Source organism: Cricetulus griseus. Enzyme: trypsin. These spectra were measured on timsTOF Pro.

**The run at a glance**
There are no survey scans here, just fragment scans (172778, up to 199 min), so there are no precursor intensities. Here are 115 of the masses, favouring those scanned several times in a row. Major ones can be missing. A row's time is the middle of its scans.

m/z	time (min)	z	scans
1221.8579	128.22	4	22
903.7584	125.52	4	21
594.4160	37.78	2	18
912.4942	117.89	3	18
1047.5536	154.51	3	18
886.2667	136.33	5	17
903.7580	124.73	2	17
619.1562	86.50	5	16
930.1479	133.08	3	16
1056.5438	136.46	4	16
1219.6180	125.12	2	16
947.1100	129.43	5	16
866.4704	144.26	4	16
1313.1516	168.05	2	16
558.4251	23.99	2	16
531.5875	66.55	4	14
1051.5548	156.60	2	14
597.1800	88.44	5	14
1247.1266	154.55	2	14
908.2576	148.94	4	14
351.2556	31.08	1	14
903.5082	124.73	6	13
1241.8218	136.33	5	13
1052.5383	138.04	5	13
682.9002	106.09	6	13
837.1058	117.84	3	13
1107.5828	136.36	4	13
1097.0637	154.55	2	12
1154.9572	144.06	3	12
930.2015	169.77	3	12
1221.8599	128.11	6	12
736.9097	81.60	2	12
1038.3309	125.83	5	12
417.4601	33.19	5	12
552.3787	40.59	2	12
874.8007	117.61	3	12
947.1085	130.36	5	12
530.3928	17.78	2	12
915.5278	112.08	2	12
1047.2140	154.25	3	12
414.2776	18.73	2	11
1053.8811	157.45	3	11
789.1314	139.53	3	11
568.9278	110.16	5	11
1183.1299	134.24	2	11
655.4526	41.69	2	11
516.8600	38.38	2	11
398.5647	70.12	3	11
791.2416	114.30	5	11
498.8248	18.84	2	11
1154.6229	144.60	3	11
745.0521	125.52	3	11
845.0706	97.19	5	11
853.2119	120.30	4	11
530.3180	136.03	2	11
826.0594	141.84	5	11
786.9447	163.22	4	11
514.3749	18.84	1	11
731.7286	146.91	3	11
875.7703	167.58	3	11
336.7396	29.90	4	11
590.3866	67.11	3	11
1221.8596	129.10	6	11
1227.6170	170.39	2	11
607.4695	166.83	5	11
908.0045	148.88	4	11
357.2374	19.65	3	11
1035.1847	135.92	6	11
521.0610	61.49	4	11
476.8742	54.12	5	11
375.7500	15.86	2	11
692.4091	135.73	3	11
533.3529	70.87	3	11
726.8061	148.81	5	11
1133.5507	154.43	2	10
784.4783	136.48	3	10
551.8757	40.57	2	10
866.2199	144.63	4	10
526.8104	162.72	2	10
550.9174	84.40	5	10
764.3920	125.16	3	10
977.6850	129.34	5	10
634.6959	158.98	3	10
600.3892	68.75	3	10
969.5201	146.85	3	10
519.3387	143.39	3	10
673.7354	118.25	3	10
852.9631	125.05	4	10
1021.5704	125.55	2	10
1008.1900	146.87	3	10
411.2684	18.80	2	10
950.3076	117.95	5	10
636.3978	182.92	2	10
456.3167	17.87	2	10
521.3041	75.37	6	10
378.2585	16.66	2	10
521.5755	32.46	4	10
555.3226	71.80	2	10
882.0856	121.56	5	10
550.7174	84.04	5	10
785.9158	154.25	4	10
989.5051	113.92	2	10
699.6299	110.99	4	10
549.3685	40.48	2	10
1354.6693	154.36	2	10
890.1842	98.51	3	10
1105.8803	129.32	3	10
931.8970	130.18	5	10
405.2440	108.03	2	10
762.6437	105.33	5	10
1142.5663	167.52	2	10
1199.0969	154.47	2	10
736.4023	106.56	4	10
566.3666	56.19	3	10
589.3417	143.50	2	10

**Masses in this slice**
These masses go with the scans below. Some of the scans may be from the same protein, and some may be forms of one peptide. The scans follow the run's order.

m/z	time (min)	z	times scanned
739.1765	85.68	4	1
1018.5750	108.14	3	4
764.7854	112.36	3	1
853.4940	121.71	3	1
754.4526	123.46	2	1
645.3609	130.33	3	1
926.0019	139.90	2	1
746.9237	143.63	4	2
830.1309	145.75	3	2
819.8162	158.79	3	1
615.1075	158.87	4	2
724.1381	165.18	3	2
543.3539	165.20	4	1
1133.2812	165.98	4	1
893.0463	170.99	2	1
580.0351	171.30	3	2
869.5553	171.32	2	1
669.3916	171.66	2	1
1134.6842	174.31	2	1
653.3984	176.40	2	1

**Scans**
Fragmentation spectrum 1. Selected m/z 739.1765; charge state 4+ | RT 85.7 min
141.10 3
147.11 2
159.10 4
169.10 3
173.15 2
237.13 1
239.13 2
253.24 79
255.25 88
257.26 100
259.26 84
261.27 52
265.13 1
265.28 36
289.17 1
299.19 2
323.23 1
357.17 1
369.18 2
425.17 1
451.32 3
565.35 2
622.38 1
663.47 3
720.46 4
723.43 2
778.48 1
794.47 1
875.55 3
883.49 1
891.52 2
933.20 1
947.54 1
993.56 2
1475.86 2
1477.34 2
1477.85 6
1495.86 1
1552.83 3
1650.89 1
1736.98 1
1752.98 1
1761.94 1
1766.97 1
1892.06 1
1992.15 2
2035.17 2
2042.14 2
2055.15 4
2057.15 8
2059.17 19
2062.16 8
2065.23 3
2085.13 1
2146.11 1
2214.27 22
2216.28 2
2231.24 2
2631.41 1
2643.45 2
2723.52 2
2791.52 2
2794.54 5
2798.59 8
Labelled peaks: 451.32 is y1+ +K[+304.2071] | 565.35 is y2+ +N | 622.38 is y3+ +G | 723.43 is y4+ +T | 794.47 is y5+ +A | 891.52 is y6+ +P | 2146.11 is y18+ | 1752.98 is b10+ | 1992.15 is b13+ +PAA | 2231.24 is b16+ +APA | 2214.27 is b16-NH3+ | 1477.34 is p++
Best hit: [+304.2071]-AK[+304.2071]PVWYAGRDPAAAPATGNK[+304.2071]
Confidence: strong, 90%
Source protein: 2-oxoglutarate dehydrogenase complex component E1 (H671_1g1694, A0A061IPE2)

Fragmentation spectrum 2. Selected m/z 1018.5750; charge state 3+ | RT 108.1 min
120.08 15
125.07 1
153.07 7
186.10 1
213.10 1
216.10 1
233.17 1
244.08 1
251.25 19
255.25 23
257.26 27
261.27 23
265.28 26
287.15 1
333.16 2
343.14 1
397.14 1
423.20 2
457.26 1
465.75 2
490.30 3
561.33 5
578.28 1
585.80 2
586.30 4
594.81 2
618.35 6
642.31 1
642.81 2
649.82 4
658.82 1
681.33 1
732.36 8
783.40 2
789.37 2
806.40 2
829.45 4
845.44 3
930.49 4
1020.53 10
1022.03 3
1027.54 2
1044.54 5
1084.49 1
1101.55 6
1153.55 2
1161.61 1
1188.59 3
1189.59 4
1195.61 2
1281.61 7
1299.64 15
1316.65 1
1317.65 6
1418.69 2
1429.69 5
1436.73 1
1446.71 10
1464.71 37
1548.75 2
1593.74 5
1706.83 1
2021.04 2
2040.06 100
Labelled peaks: nothing assigned
Best hit: not identified

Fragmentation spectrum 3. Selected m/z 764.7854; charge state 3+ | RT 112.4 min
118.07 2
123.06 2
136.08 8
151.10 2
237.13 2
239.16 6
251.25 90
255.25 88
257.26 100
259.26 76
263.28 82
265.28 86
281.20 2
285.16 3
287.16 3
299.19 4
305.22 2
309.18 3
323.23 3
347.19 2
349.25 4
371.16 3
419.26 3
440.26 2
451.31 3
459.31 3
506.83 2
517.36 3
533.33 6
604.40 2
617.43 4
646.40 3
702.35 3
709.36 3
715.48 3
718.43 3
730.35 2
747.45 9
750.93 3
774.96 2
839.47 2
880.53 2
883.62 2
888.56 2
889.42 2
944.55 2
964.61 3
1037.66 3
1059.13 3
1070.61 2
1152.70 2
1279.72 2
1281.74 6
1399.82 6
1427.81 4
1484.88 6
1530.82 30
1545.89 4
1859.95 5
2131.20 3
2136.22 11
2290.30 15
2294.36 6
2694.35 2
Labelled peaks: 451.31 is y1+ +K[+304.2071] | 883.62 is y2+ +K[+304.2071] | 506.83 is y3++ +E | 1545.89 is y7+ | 880.53 is y9++ +LT | 533.33 is b2+ +[+304.2071]-DL | 646.40 is b3+ +L | 747.45 is b4+ +T | 136.08 is Y immonium
Best hit: [+304.2071]-DLLTPC[+57.0215]YIEK[+304.2071]K[+304.2071]
Confidence: strong, 90%
Source protein: Beta-hexosaminidase (A0A8C2MQK0)

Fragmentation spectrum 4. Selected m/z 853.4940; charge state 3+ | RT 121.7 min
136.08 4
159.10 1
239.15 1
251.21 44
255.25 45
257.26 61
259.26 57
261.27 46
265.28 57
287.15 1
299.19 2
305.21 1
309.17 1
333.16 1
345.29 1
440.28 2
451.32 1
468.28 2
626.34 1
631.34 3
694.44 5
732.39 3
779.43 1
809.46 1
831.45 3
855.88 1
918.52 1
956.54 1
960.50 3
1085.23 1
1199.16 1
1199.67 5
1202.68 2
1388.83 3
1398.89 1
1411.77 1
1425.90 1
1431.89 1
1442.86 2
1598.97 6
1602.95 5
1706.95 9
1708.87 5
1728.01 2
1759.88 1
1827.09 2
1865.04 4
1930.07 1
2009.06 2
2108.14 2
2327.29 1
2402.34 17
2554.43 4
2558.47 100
Labelled peaks: 451.32 is y1+ +K[+304.2071] | 694.44 is y4+ +GSV | 809.46 is y5+ +D | 956.54 is y6+ +F | 1388.83 is y7+ +K[+304.2071] | 1598.97 is y9+ +PL | 1728.01 is y10+ +E | 1827.09 is y11+ +V | 468.28 is b1+ +[+304.2071]-Y | 631.34 is b2+ +Y | 732.39 is b3+ +T | 831.45 is b4+ +V | 960.50 is b5+ +E | 1602.95 is b8+ +PLK[+304.2071] | 1865.04 is b10+ +FD | 2009.06 is b12+ +GS | 2108.14 is b13+ +V | 440.28 is a1+ | 2558.47 is p+ | 136.08 is Y immonium | 305.21 is intact tag
Best hit: [+304.2071]-YYTVEPLK[+304.2071]FDGSVK[+304.2071]
Confidence: strong, 90%
Source protein: Beta-hexosaminidase (A0A8C2MQK0)

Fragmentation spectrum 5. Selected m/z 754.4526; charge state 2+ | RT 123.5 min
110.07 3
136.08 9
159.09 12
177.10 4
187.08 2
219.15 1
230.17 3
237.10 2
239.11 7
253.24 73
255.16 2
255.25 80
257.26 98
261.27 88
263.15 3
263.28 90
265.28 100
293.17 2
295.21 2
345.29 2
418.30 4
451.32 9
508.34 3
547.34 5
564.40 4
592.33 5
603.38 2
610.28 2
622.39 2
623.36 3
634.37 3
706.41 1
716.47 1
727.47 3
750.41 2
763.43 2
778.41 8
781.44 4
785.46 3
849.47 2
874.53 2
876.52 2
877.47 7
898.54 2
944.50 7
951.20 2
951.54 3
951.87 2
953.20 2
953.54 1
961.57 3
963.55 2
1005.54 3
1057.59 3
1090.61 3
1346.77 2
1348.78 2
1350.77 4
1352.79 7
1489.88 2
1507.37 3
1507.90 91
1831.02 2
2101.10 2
Labelled peaks: 451.32 is y1+ +K[+304.2071] | 564.40 is y2+ +I | 727.47 is y3+ +Y | 874.53 is y4+ +F | 961.57 is y5+ +S | 1090.61 is y6+ +E | 418.30 is b1+ +[+304.2071]-L | 547.34 is b2+ +E | 634.37 is b3+ +S | 781.44 is b4+ +F | 944.50 is b5+ +Y | 1057.59 is b6+ +I | 763.43 is b4-H2O+ | 1507.90 is p+ | 136.08 is Y immonium
Best hit: [+304.2071]-LESFYIK[+304.2071]
Confidence: strong, 90%
Source protein: Beta-hexosaminidase (A0A8C2MQK0)

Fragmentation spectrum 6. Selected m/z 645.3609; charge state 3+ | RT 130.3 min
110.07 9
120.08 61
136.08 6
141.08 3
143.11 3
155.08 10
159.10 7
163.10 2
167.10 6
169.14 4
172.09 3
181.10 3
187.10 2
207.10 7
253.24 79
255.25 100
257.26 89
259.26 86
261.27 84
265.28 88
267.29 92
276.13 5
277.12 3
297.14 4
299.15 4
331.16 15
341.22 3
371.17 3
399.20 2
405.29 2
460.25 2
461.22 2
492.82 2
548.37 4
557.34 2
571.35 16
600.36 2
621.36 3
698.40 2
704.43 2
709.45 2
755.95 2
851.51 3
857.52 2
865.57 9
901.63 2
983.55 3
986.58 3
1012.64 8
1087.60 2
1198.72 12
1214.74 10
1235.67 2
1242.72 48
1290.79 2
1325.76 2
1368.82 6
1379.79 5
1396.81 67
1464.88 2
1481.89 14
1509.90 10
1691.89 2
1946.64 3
Labelled peaks: 865.57 is b2+ +[+304.2071]-QK[+304.2071] | 1012.64 is b3+ +F | 571.35 is b4++ +E | 1242.72 is b5+ +T | 1396.81 is b7+ +PG | 1509.90 is b8+ +I | 276.13 is y2-H2O+ | 277.12 is y2-NH3+ | 1379.79 is b7-NH3+ | 405.29 is a1+ | 1214.74 is a5+ | 1481.89 is a8+ | 120.08 is F immonium
Best hit: [+304.2071]-QK[+304.2071]FETPGIMQF
Confidence: very strong, 98%
Source protein: 2-oxoglutarate dehydrogenase complex component E1 (H671_1g1694, A0A061IPE2)

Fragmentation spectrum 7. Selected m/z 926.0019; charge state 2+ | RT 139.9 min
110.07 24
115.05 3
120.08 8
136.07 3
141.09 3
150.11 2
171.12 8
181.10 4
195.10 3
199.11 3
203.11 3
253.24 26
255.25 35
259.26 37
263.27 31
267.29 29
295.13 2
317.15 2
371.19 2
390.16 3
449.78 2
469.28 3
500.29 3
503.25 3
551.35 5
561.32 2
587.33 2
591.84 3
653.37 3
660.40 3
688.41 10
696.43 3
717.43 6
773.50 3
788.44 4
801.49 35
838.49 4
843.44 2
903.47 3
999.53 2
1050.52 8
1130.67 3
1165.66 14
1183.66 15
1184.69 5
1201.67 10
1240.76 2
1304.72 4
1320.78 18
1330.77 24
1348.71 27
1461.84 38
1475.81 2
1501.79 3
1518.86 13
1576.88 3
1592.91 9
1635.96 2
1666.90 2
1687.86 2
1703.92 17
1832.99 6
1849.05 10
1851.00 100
Labelled peaks: 390.16 is y4+ | 503.25 is y5+ +I | 1050.52 is y10+ | 551.35 is b2+ +[+304.2071]-VF | 688.41 is b3+ +H | 801.49 is b4+ +L | 1201.67 is b8+ | 1461.84 is b10+ +FI | 1518.86 is b11+ +G | 788.44 is b12++ +G | 1703.92 is b13+ +Q | 1183.66 is b8-H2O+ | 660.40 is a3+ | 773.50 is a4+ | 1851.00 is p+ | 110.07 is H immonium | 120.08 is F immonium
Best hit: [+304.2071]-VFHLPTTTFIGGQE
Confidence: very strong, 99%
Source protein: 2-oxoglutarate dehydrogenase complex component E1 (H671_1g1694, A0A061IPE2)

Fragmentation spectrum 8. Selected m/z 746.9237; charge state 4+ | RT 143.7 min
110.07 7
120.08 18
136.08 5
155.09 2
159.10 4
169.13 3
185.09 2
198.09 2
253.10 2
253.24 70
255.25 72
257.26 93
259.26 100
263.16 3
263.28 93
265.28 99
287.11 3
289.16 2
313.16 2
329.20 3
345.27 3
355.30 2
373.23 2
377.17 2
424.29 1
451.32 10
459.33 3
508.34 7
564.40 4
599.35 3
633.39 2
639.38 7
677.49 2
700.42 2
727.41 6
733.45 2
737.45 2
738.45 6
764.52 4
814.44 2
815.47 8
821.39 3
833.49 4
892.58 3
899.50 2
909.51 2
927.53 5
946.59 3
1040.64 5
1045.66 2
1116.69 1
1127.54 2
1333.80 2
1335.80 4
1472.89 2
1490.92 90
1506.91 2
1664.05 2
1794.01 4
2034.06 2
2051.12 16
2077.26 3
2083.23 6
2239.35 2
Labelled peaks: 451.32 is y1+ +K[+304.2071] | 508.34 is y2+ +G | 639.38 is y3+ +M | 738.45 is y4+ +V | 633.39 is b3+ +[+304.2071]-NIT | 833.49 is b5+ +LS | 946.59 is b6+ +L | 1045.66 is b7+ +V | 1116.69 is b8+ +A | 1794.01 is b14+ | 2051.12 is b17+ +AAD | 2034.06 is b17-NH3+ | 110.07 is H immonium
Best hit: [+304.2071]-NITLSLVANPSHLEAADPVVMGK[+304.2071]
Confidence: strong, 90%
Source protein: 2-oxoglutarate dehydrogenase complex component E1 (H671_1g1694, A0A061IPE2)
Another precursor seems to contribute: [+304.2071]-FFQSLLK[+304.2071] (2+), giving 564.40 is y2+ | 599.35 is b2+ | 677.49 is y3+ | 727.41 is b3+ | 764.52 is y4+ | 814.44 is b4+ | 892.58 is y5+ | 927.53 is b5+

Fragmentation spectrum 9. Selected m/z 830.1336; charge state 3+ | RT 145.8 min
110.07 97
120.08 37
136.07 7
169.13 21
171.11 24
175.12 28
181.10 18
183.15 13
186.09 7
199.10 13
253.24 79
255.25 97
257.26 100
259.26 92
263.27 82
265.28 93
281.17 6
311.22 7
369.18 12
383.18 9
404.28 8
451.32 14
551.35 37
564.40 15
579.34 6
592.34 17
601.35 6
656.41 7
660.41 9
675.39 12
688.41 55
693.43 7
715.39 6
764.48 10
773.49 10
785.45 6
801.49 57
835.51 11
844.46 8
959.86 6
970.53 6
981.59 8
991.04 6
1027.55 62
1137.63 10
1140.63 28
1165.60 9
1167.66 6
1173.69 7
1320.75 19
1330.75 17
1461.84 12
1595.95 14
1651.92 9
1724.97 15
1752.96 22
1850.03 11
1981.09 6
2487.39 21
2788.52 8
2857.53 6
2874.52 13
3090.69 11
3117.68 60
Against scan 7, this peptide measures about 637.39 Da heavier. Shared peaks include scan 7's b2+, b3+, b4+ and b10+. Shifted by that mass: scan 7's y4+ to 1027.55 (y10+ here), y5+ to 1140.63 (y11+ here).
Labelled peaks: 175.12 is y1+ +R | 656.41 is y6+ | 785.45 is y7+ +E | 970.53 is y9+ +GQ | 1027.55 is y10+ +G | 1140.63 is y11+ +I | 844.46 is y16++ | 404.28 is b1+ +[+304.2071]-V | 551.35 is b2+ +F | 688.41 is b3+ +H | 801.49 is b4+ +L | 601.35 is b8++ | 1461.84 is b10+ +FI | 981.59 is b6-H2O+ | 592.34 is b8-H2O++ | 1330.75 is b9-H2O+ | 660.41 is a3+ | 110.07 is H immonium | 120.08 is F immonium
Best hit: [+304.2071]-VFHLPTTTFIGGQESALPLR
Confidence: very strong, 99%
Source protein: 2-oxoglutarate dehydrogenase complex component E1 (H671_1g1694, A0A061IPE2)
Another precursor seems to contribute: [+304.2071]-SVVLMSHLGRPDGVPMPDK[+304.2071]YSLEPVAAELK[+304.2071] (5+), giving 451.32 is y1+ | 564.40 is y2+ | 764.48 is y4+ | 1752.96 is b14+ | 1850.03 is b15+ | 2788.52 is b20+ | 3090.69 is y23+ | 3117.68 is b23+

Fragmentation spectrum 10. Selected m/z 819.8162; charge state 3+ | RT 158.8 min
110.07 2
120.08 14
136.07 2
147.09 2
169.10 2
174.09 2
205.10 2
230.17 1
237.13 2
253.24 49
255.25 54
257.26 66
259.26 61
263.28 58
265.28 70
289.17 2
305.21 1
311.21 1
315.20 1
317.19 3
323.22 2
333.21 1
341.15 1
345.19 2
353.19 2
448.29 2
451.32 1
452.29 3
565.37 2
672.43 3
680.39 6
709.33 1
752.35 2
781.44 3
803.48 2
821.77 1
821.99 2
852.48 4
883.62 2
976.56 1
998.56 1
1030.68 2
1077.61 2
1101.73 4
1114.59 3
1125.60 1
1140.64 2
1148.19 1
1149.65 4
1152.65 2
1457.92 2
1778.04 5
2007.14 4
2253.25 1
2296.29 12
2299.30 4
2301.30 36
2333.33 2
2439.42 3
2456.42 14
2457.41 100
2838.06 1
Labelled peaks: 451.32 is y1+ +K[+304.2071] | 883.62 is y2+ +K[+304.2071] | 1030.68 is y3+ +F | 1101.73 is y4+ +A | 672.43 is y6++ +LE | 803.48 is y8++ +FD | 1778.04 is y10+ +TA | 452.29 is b1+ +[+304.2071]-F | 565.37 is b2+ +L | 680.39 is b3+ +D | 781.44 is b4+ +T | 852.48 is b5+ +A | 1114.59 is b7+ +FD | 2457.41 is p+ | 120.08 is F immonium | 305.21 is intact tag
Best hit: [+304.2071]-FLDTAFDLEAFK[+304.2071]K[+304.2071]
Confidence: strong, 90%
Source protein: 2-oxoglutarate dehydrogenase complex component E1 (H671_1g1694, A0A061IPE2)

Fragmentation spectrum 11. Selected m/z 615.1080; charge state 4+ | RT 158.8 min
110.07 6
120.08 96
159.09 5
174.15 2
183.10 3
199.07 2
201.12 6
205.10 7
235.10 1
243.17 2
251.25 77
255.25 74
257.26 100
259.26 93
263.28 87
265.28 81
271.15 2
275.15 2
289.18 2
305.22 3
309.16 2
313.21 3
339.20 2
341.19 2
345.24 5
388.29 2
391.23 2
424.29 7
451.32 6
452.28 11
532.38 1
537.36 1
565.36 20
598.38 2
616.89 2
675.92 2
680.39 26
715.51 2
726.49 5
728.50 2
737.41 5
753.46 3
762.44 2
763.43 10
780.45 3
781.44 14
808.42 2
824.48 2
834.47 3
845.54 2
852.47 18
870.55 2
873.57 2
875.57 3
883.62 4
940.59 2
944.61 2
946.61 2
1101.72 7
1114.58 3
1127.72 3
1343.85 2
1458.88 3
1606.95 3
Same neutral mass as scan 10, in a different charge state and at about the same time. Recurring here: scan 10's b2+, b3+, b4+, b5+, b7+, y1+, y2+ and y4+.
Labelled peaks: 451.32 is y1+ +K[+304.2071] | 883.62 is y2+ +K[+304.2071] | 1101.72 is y4+ +AF | 1343.85 is y6+ +LE | 1458.88 is y7+ +D | 452.28 is b1+ +[+304.2071]-F | 565.36 is b2+ +L | 680.39 is b3+ +D | 781.44 is b4+ +T | 852.47 is b5+ +A | 1114.58 is b7+ +FD | 763.43 is b4-H2O+ | 834.47 is b5-H2O+ | 424.29 is a1+ | 824.48 is a5+ | 120.08 is F immonium
Best hit: [+304.2071]-FLDTAFDLEAFK[+304.2071]K[+304.2071]
Confidence: very strong, 99%
Source protein: 2-oxoglutarate dehydrogenase complex component E1 (H671_1g1694, A0A061IPE2)

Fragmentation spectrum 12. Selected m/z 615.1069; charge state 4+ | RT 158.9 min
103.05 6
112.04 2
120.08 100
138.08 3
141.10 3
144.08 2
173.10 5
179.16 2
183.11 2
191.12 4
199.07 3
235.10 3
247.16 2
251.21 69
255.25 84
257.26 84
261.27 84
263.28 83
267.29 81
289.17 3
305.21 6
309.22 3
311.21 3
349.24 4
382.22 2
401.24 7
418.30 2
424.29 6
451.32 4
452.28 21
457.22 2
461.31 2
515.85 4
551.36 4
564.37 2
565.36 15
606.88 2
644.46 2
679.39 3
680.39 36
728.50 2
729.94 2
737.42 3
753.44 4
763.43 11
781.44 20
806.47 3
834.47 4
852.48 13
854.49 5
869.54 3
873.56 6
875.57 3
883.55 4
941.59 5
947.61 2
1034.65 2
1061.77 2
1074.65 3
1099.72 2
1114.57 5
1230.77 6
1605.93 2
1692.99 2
The same precursor as scan 11 and at about the same time. Shared peaks include scan 11's b1+, b2+, b3+, b4+, b5+, b7+ and y1+.
Labelled peaks: 451.32 is y1+ +K[+304.2071] | 515.85 is y3++ +FK[+304.2071] | 551.36 is y4++ +A | 1230.77 is y5+ +E | 729.94 is y7++ +DL | 1605.93 is y8+ +F | 452.28 is b1+ +[+304.2071]-F | 565.36 is b2+ +L | 680.39 is b3+ +D | 781.44 is b4+ +T | 852.48 is b5+ +A | 1114.57 is b7+ +FD | 606.88 is y5-H2O++ | 763.43 is b4-H2O+ | 834.47 is b5-H2O+ | 424.29 is a1+ | 120.08 is F immonium | 305.21 is intact tag
Best hit: [+304.2071]-FLDTAFDLEAFK[+304.2071]K[+304.2071]
Confidence: very strong, 99%
Source protein: 2-oxoglutarate dehydrogenase complex component E1 (H671_1g1694, A0A061IPE2)

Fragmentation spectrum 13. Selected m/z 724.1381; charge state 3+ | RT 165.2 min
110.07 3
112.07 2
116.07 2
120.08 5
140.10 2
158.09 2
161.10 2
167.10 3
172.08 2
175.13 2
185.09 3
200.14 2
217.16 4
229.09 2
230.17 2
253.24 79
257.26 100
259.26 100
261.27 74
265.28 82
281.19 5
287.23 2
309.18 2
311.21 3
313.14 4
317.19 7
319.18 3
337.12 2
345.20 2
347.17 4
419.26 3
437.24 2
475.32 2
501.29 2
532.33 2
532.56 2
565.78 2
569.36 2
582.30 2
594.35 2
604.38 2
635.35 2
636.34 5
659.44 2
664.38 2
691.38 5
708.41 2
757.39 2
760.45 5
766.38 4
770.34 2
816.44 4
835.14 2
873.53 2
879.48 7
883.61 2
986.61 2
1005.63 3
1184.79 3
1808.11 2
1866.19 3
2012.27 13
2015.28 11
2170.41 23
Labelled peaks: 883.61 is y2+ +K[+304.2071]K[+304.2071] | 1184.79 is y5+ +TSL | 419.26 is b1+ +[+304.2071]-N | 532.33 is b2+ +I | 760.45 is b4+ +LD | 873.53 is b5+ +I | 986.61 is b6+ +I
Best hit: [+304.2071]-NILDIITSLK[+304.2071]K[+304.2071]
Confidence: strong, 90%
Source protein: Beta-hexosaminidase (A0A8C2MQK0)

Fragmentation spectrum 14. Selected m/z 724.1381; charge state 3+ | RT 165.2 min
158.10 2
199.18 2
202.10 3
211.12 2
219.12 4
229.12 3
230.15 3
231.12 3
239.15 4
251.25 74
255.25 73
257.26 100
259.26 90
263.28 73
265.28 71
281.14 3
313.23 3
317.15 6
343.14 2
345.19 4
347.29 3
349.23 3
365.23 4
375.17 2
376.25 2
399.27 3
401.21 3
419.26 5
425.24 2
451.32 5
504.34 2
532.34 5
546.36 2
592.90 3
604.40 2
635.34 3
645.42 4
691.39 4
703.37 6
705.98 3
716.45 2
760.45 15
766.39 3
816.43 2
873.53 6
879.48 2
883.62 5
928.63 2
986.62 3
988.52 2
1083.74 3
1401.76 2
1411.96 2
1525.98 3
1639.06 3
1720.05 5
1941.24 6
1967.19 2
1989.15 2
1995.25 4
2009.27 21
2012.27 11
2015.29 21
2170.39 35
Same precursor as scan 13 and at about the same time. Shared peaks include that scan's b1+, b2+, b4+, b5+, b6+ and y2+.
Labelled peaks: 451.32 is y1+ +K[+304.2071] | 883.62 is y2+ +K[+304.2071] | 1083.74 is y4+ +SL | 592.90 is y5++ +T | 705.98 is y7++ +II | 1525.98 is y8+ +D | 1639.06 is y9+ +L | 419.26 is b1+ +[+304.2071]-N | 532.34 is b2+ +I | 645.42 is b3+ +L | 760.45 is b4+ +D | 873.53 is b5+ +I | 986.62 is b6+ +I | 504.34 is a2+ | 2170.39 is p+
Best hit: [+304.2071]-NILDIITSLK[+304.2071]K[+304.2071]
Confidence: strong, 90%
Source protein: Beta-hexosaminidase (A0A8C2MQK0)

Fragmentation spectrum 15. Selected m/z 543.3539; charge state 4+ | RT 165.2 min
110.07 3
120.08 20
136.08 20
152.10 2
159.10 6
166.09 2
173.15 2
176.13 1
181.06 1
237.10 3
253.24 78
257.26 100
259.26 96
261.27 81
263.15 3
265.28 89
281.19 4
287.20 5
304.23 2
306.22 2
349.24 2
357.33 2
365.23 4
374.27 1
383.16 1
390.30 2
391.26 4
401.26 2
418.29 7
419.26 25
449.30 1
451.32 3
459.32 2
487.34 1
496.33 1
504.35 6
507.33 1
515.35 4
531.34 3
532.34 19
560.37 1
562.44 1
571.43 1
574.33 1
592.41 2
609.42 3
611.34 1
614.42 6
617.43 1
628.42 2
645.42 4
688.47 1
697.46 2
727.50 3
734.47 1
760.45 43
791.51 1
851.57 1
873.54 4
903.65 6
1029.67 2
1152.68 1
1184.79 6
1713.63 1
Same neutral mass as scan 13, at another charge and at about the same time. The peaks in common include scan 13's b1+, b2+, b4+, b5+ and y5+.
Labelled peaks: 451.32 is y1+ +K[+304.2071] | 1184.79 is y5+ | 419.26 is b1+ +[+304.2071]-N | 532.34 is b2+ +I | 645.42 is b3+ +L | 760.45 is b4+ +D | 873.54 is b5+ +I | 697.46 is y7-NH3++ | 391.26 is a1+ | 504.35 is a2+ | 617.43 is a3+
Best hit: [+304.2071]-NILDIITSLK[+304.2071]K[+304.2071]
Confidence: very strong, 99%
Source protein: Beta-hexosaminidase (A0A8C2MQK0)

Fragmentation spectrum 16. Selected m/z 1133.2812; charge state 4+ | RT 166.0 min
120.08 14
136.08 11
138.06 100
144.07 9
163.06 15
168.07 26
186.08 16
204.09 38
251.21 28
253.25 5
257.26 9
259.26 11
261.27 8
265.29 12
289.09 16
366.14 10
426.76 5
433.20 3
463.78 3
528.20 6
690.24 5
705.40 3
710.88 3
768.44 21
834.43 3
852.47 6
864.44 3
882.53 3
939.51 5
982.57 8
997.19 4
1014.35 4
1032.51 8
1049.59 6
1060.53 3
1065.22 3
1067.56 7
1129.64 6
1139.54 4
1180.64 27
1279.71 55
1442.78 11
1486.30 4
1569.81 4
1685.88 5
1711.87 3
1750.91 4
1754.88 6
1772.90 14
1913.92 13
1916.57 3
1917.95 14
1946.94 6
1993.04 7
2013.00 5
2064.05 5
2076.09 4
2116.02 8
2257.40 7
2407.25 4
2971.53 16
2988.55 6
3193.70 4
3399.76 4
Labelled peaks: nothing assigned
Best hit: unknown

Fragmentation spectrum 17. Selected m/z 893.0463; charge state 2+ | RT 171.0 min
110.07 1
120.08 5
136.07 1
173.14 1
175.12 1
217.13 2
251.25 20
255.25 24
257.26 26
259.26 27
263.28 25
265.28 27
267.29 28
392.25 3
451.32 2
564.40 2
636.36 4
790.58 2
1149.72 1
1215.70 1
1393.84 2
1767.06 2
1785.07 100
Labelled peaks: 451.32 is y1+ +K[+304.2071] | 564.40 is y2+ +L | 790.58 is y4+ +LL | 1149.72 is y7+ +PFD | 1393.84 is y9+ +PF | 392.25 is b1+ +[+304.2071]-S | 636.36 is b3+ +PF | 1785.07 is p+ | 120.08 is F immonium
Best hit: [+304.2071]-SPFPFDLLLK[+304.2071]
Confidence: strong, 90%
Source protein: 2-oxoglutarate dehydrogenase complex component E1 (H671_1g1694, A0A061IPE2)

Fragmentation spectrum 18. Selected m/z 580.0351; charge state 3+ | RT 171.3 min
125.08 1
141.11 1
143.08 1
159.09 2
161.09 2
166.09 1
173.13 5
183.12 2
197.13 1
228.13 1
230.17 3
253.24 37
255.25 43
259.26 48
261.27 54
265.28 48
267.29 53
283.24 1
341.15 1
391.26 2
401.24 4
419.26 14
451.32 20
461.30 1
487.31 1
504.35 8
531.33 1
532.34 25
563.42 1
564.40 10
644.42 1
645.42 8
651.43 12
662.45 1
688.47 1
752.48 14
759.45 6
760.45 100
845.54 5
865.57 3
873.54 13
Relative to scan 15, the neutral mass is about 432.30 Da lighter. Recurring here: scan 15's b1+, b2+, b3+, b4+, b5+ and y1+. Shifted by that mass: that scan's y5+ to 752.48 (y4+ here).
Labelled peaks: 451.32 is y1+ +K[+304.2071] | 564.40 is y2+ +L | 651.43 is y3+ +S | 752.48 is y4+ +T | 865.57 is y5+ +I | 419.26 is b1+ +[+304.2071]-N | 532.34 is b2+ +I | 645.42 is b3+ +L | 760.45 is b4+ +D | 873.54 is b5+ +I | 391.26 is a1+ | 504.35 is a2+ | 845.54 is a5+
Best hit: [+304.2071]-NILDIITSLK[+304.2071]
Confidence: very strong, 99%
Source protein: Beta-hexosaminidase (A0A8C2MQK0)

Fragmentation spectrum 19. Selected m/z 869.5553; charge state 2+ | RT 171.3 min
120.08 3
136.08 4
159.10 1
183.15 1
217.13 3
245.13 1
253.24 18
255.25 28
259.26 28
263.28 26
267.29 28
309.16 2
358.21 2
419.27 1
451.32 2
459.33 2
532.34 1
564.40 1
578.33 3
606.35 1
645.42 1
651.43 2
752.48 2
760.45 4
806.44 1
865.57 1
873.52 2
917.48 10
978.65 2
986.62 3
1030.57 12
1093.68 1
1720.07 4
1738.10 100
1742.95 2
Same neutral mass as scan 18, in a different charge state and at about the same time. The peaks in common include scan 18's b2+, b3+, b4+, y1+, y2+, y3+, y4+ and y5+.
Labelled peaks: 451.32 is y1+ +K[+304.2071] | 564.40 is y2+ +L | 651.43 is y3+ +S | 752.48 is y4+ +T | 865.57 is y5+ +I | 978.65 is y6+ +I | 1093.68 is y7+ +D | 532.34 is b2+ +[+304.2071]-NI | 645.42 is b3+ +L | 760.45 is b4+ +D | 986.62 is b6+ +II | 1738.10 is p+
Best hit: [+304.2071]-NILDIITSLK[+304.2071]
Confidence: strong, 90%
Source protein: Beta-hexosaminidase (A0A8C2MQK0)

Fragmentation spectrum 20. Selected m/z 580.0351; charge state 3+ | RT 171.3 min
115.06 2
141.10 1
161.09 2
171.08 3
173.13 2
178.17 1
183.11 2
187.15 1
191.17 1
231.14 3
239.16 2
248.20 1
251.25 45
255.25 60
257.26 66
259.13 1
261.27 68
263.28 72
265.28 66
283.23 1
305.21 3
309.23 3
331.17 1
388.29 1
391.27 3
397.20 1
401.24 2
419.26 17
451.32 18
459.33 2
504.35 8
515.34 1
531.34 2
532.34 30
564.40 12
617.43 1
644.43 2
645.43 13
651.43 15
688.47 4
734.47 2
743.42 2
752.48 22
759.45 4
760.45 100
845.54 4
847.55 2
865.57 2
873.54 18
Same precursor as scan 18 and at about the same time. Recurring here: that scan's b3+, b4+, b5+, y1+, y2+, y3+, y4+ and y5+.
Labelled peaks: 451.32 is y1+ +K[+304.2071] | 564.40 is y2+ +L | 651.43 is y3+ +S | 752.48 is y4+ +T | 865.57 is y5+ +I | 419.26 is b1+ +[+304.2071]-N | 532.34 is b2+ +I | 645.43 is b3+ +L | 760.45 is b4+ +D | 873.54 is b5+ +I | 734.47 is y4-H2O+ | 847.55 is y5-H2O+ | 743.42 is b4-NH3+ | 391.27 is a1+ | 504.35 is a2+ | 617.43 is a3+ | 845.54 is a5+ | 305.21 is intact tag
Best hit: [+304.2071]-NILDIITSLK[+304.2071]
Confidence: very strong, 99%
Source protein: Beta-hexosaminidase (A0A8C2MQK0)

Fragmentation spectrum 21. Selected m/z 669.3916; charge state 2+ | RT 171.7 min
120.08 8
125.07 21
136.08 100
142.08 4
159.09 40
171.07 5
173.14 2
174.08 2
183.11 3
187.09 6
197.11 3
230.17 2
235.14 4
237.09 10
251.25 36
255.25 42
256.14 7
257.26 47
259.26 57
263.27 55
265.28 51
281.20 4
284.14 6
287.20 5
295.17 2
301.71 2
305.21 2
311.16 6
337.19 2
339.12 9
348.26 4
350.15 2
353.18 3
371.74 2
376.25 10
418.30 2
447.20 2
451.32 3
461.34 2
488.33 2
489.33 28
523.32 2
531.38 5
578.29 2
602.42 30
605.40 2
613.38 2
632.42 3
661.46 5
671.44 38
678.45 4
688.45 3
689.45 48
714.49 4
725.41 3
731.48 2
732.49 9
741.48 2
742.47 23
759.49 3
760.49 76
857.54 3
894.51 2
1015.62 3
Labelled peaks: 295.17 is y2+ +YL | 376.25 is b1+ +[+304.2071]-A | 489.33 is b2+ +I | 602.42 is b3+ +L | 689.45 is b4+ +S | 760.49 is b5+ +A | 857.54 is b6+ +P | 671.44 is b4-H2O+ | 742.47 is b5-H2O+ | 461.34 is a2+ | 661.46 is a4+ | 732.49 is a5+ | 256.14 is internal PW-CO | 284.14 is internal PW | 350.15 is internal WY | 447.20 is internal PWY | 136.08 is Y immonium | 159.09 is W immonium | 305.21 is intact tag
Best hit: [+304.2071]-AILSAPWYL
Confidence: strong, 90%
Other possibilities: [+304.2071]-ALLSAPWYL [very weak, 5%]
The I/L forms fit the peaks equally well.
Source protein: Beta-hexosaminidase (A0A8C2MQK0)

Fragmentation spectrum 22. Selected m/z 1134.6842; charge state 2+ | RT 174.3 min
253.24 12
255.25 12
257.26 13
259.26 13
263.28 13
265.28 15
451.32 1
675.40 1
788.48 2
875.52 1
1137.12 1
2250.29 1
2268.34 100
Labelled peaks: 451.32 is y1+ +K[+304.2071] | 675.40 is b3+ +[+304.2071]-IEQ | 788.48 is b4+ +L | 875.52 is b5+ +S | 2268.34 is p+
Best hit: [+304.2071]-IEQLSPFPFDLLLK[+304.2071]
Confidence: strong, 90%
Source protein: 2-oxoglutarate dehydrogenase complex component E1 (H671_1g1694, A0A061IPE2)

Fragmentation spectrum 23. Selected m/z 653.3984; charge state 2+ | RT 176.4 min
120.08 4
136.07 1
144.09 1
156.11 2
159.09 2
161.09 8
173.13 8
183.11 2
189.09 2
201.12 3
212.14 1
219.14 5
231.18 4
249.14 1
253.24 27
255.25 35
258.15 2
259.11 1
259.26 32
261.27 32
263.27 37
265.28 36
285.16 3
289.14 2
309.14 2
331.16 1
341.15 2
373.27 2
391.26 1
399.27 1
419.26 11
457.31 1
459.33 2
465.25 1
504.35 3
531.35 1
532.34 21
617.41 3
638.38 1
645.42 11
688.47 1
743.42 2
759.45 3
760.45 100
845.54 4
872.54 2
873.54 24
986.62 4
Compared with scan 18, this peptide measures about 432.30 Da lighter. Recurring here: that scan's b1+, b2+, b3+, b4+ and b5+. Shifted by that mass: that scan's y3+ to 219.14 (y2+ here).
Labelled peaks: 219.14 is y2+ +SL | 419.26 is b1+ +[+304.2071]-N | 532.34 is b2+ +I | 645.42 is b3+ +L | 760.45 is b4+ +D | 873.54 is b5+ +I | 986.62 is b6+ +I | 201.12 is y2-H2O+ | 743.42 is b4-NH3+ | 391.26 is a1+ | 504.35 is a2+ | 845.54 is a5+ | 189.09 is internal TS
Best hit: [+304.2071]-NILDIITSL
Confidence: very strong, 99%
Source protein: Beta-hexosaminidase (A0A8C2MQK0)

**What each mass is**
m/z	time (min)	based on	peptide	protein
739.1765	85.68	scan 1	[+304.2071]-AK[+304.2071]PVWYAGRDPAAAPATGNK[+304.2071]	2-oxoglutarate dehydrogenase complex component E1 (A0A061IPE2)
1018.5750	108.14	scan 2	unknown	-
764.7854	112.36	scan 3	[+304.2071]-DLLTPC[+57.0215]YIEK[+304.2071]K[+304.2071]	Beta-hexosaminidase (A0A8C2MQK0)
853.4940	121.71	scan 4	[+304.2071]-YYTVEPLK[+304.2071]FDGSVK[+304.2071]	Beta-hexosaminidase (A0A8C2MQK0)
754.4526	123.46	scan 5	[+304.2071]-LESFYIK[+304.2071]	Beta-hexosaminidase (A0A8C2MQK0)
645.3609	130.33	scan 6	[+304.2071]-QK[+304.2071]FETPGIMQF	2-oxoglutarate dehydrogenase complex component E1 (A0A061IPE2)
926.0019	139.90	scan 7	[+304.2071]-VFHLPTTTFIGGQE	2-oxoglutarate dehydrogenase complex component E1 (A0A061IPE2)
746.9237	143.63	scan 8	[+304.2071]-NITLSLVANPSHLEAADPVVMGK[+304.2071]	2-oxoglutarate dehydrogenase complex component E1 (A0A061IPE2)
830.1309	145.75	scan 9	[+304.2071]-VFHLPTTTFIGGQESALPLR	2-oxoglutarate dehydrogenase complex component E1 (A0A061IPE2)
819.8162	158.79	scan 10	[+304.2071]-FLDTAFDLEAFK[+304.2071]K[+304.2071]	2-oxoglutarate dehydrogenase complex component E1 (A0A061IPE2)
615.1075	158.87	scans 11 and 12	[+304.2071]-FLDTAFDLEAFK[+304.2071]K[+304.2071]	2-oxoglutarate dehydrogenase complex component E1 (A0A061IPE2)
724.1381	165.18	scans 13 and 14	[+304.2071]-NILDIITSLK[+304.2071]K[+304.2071]	Beta-hexosaminidase (A0A8C2MQK0)
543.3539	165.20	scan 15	[+304.2071]-NILDIITSLK[+304.2071]K[+304.2071]	Beta-hexosaminidase (A0A8C2MQK0)
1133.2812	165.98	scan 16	unknown	-
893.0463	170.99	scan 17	[+304.2071]-SPFPFDLLLK[+304.2071]	2-oxoglutarate dehydrogenase complex component E1 (A0A061IPE2)
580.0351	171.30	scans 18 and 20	[+304.2071]-NILDIITSLK[+304.2071]	Beta-hexosaminidase (A0A8C2MQK0)
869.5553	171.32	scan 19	[+304.2071]-NILDIITSLK[+304.2071]	Beta-hexosaminidase (A0A8C2MQK0)
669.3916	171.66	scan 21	[+304.2071]-AILSAPWYL	Beta-hexosaminidase (A0A8C2MQK0)
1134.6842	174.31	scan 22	[+304.2071]-IEQLSPFPFDLLLK[+304.2071]	2-oxoglutarate dehydrogenase complex component E1 (A0A061IPE2)
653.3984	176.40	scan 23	[+304.2071]-NILDIITSL	Beta-hexosaminidase (A0A8C2MQK0)

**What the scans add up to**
- Scans 1, 6, 7, 8, 9, 10, 11, 12, 17 and 22: 8 peptides of 2-oxoglutarate dehydrogenase complex component E1 (H671_1g1694, A0A061IPE2). These scans cover residues 214-233, 265-275, 394-416, 959-972, 1009-1028 and 1038-1050 of its 1052 residues.
- Scans 3, 4, 5, 13, 14, 15, 18, 19, 20, 21 and 23: 7 peptides of Beta-hexosaminidase (A0A8C2MQK0). These scans cover residues 285-295, 364-381, 424-432 and 444-457 of its 534 residues.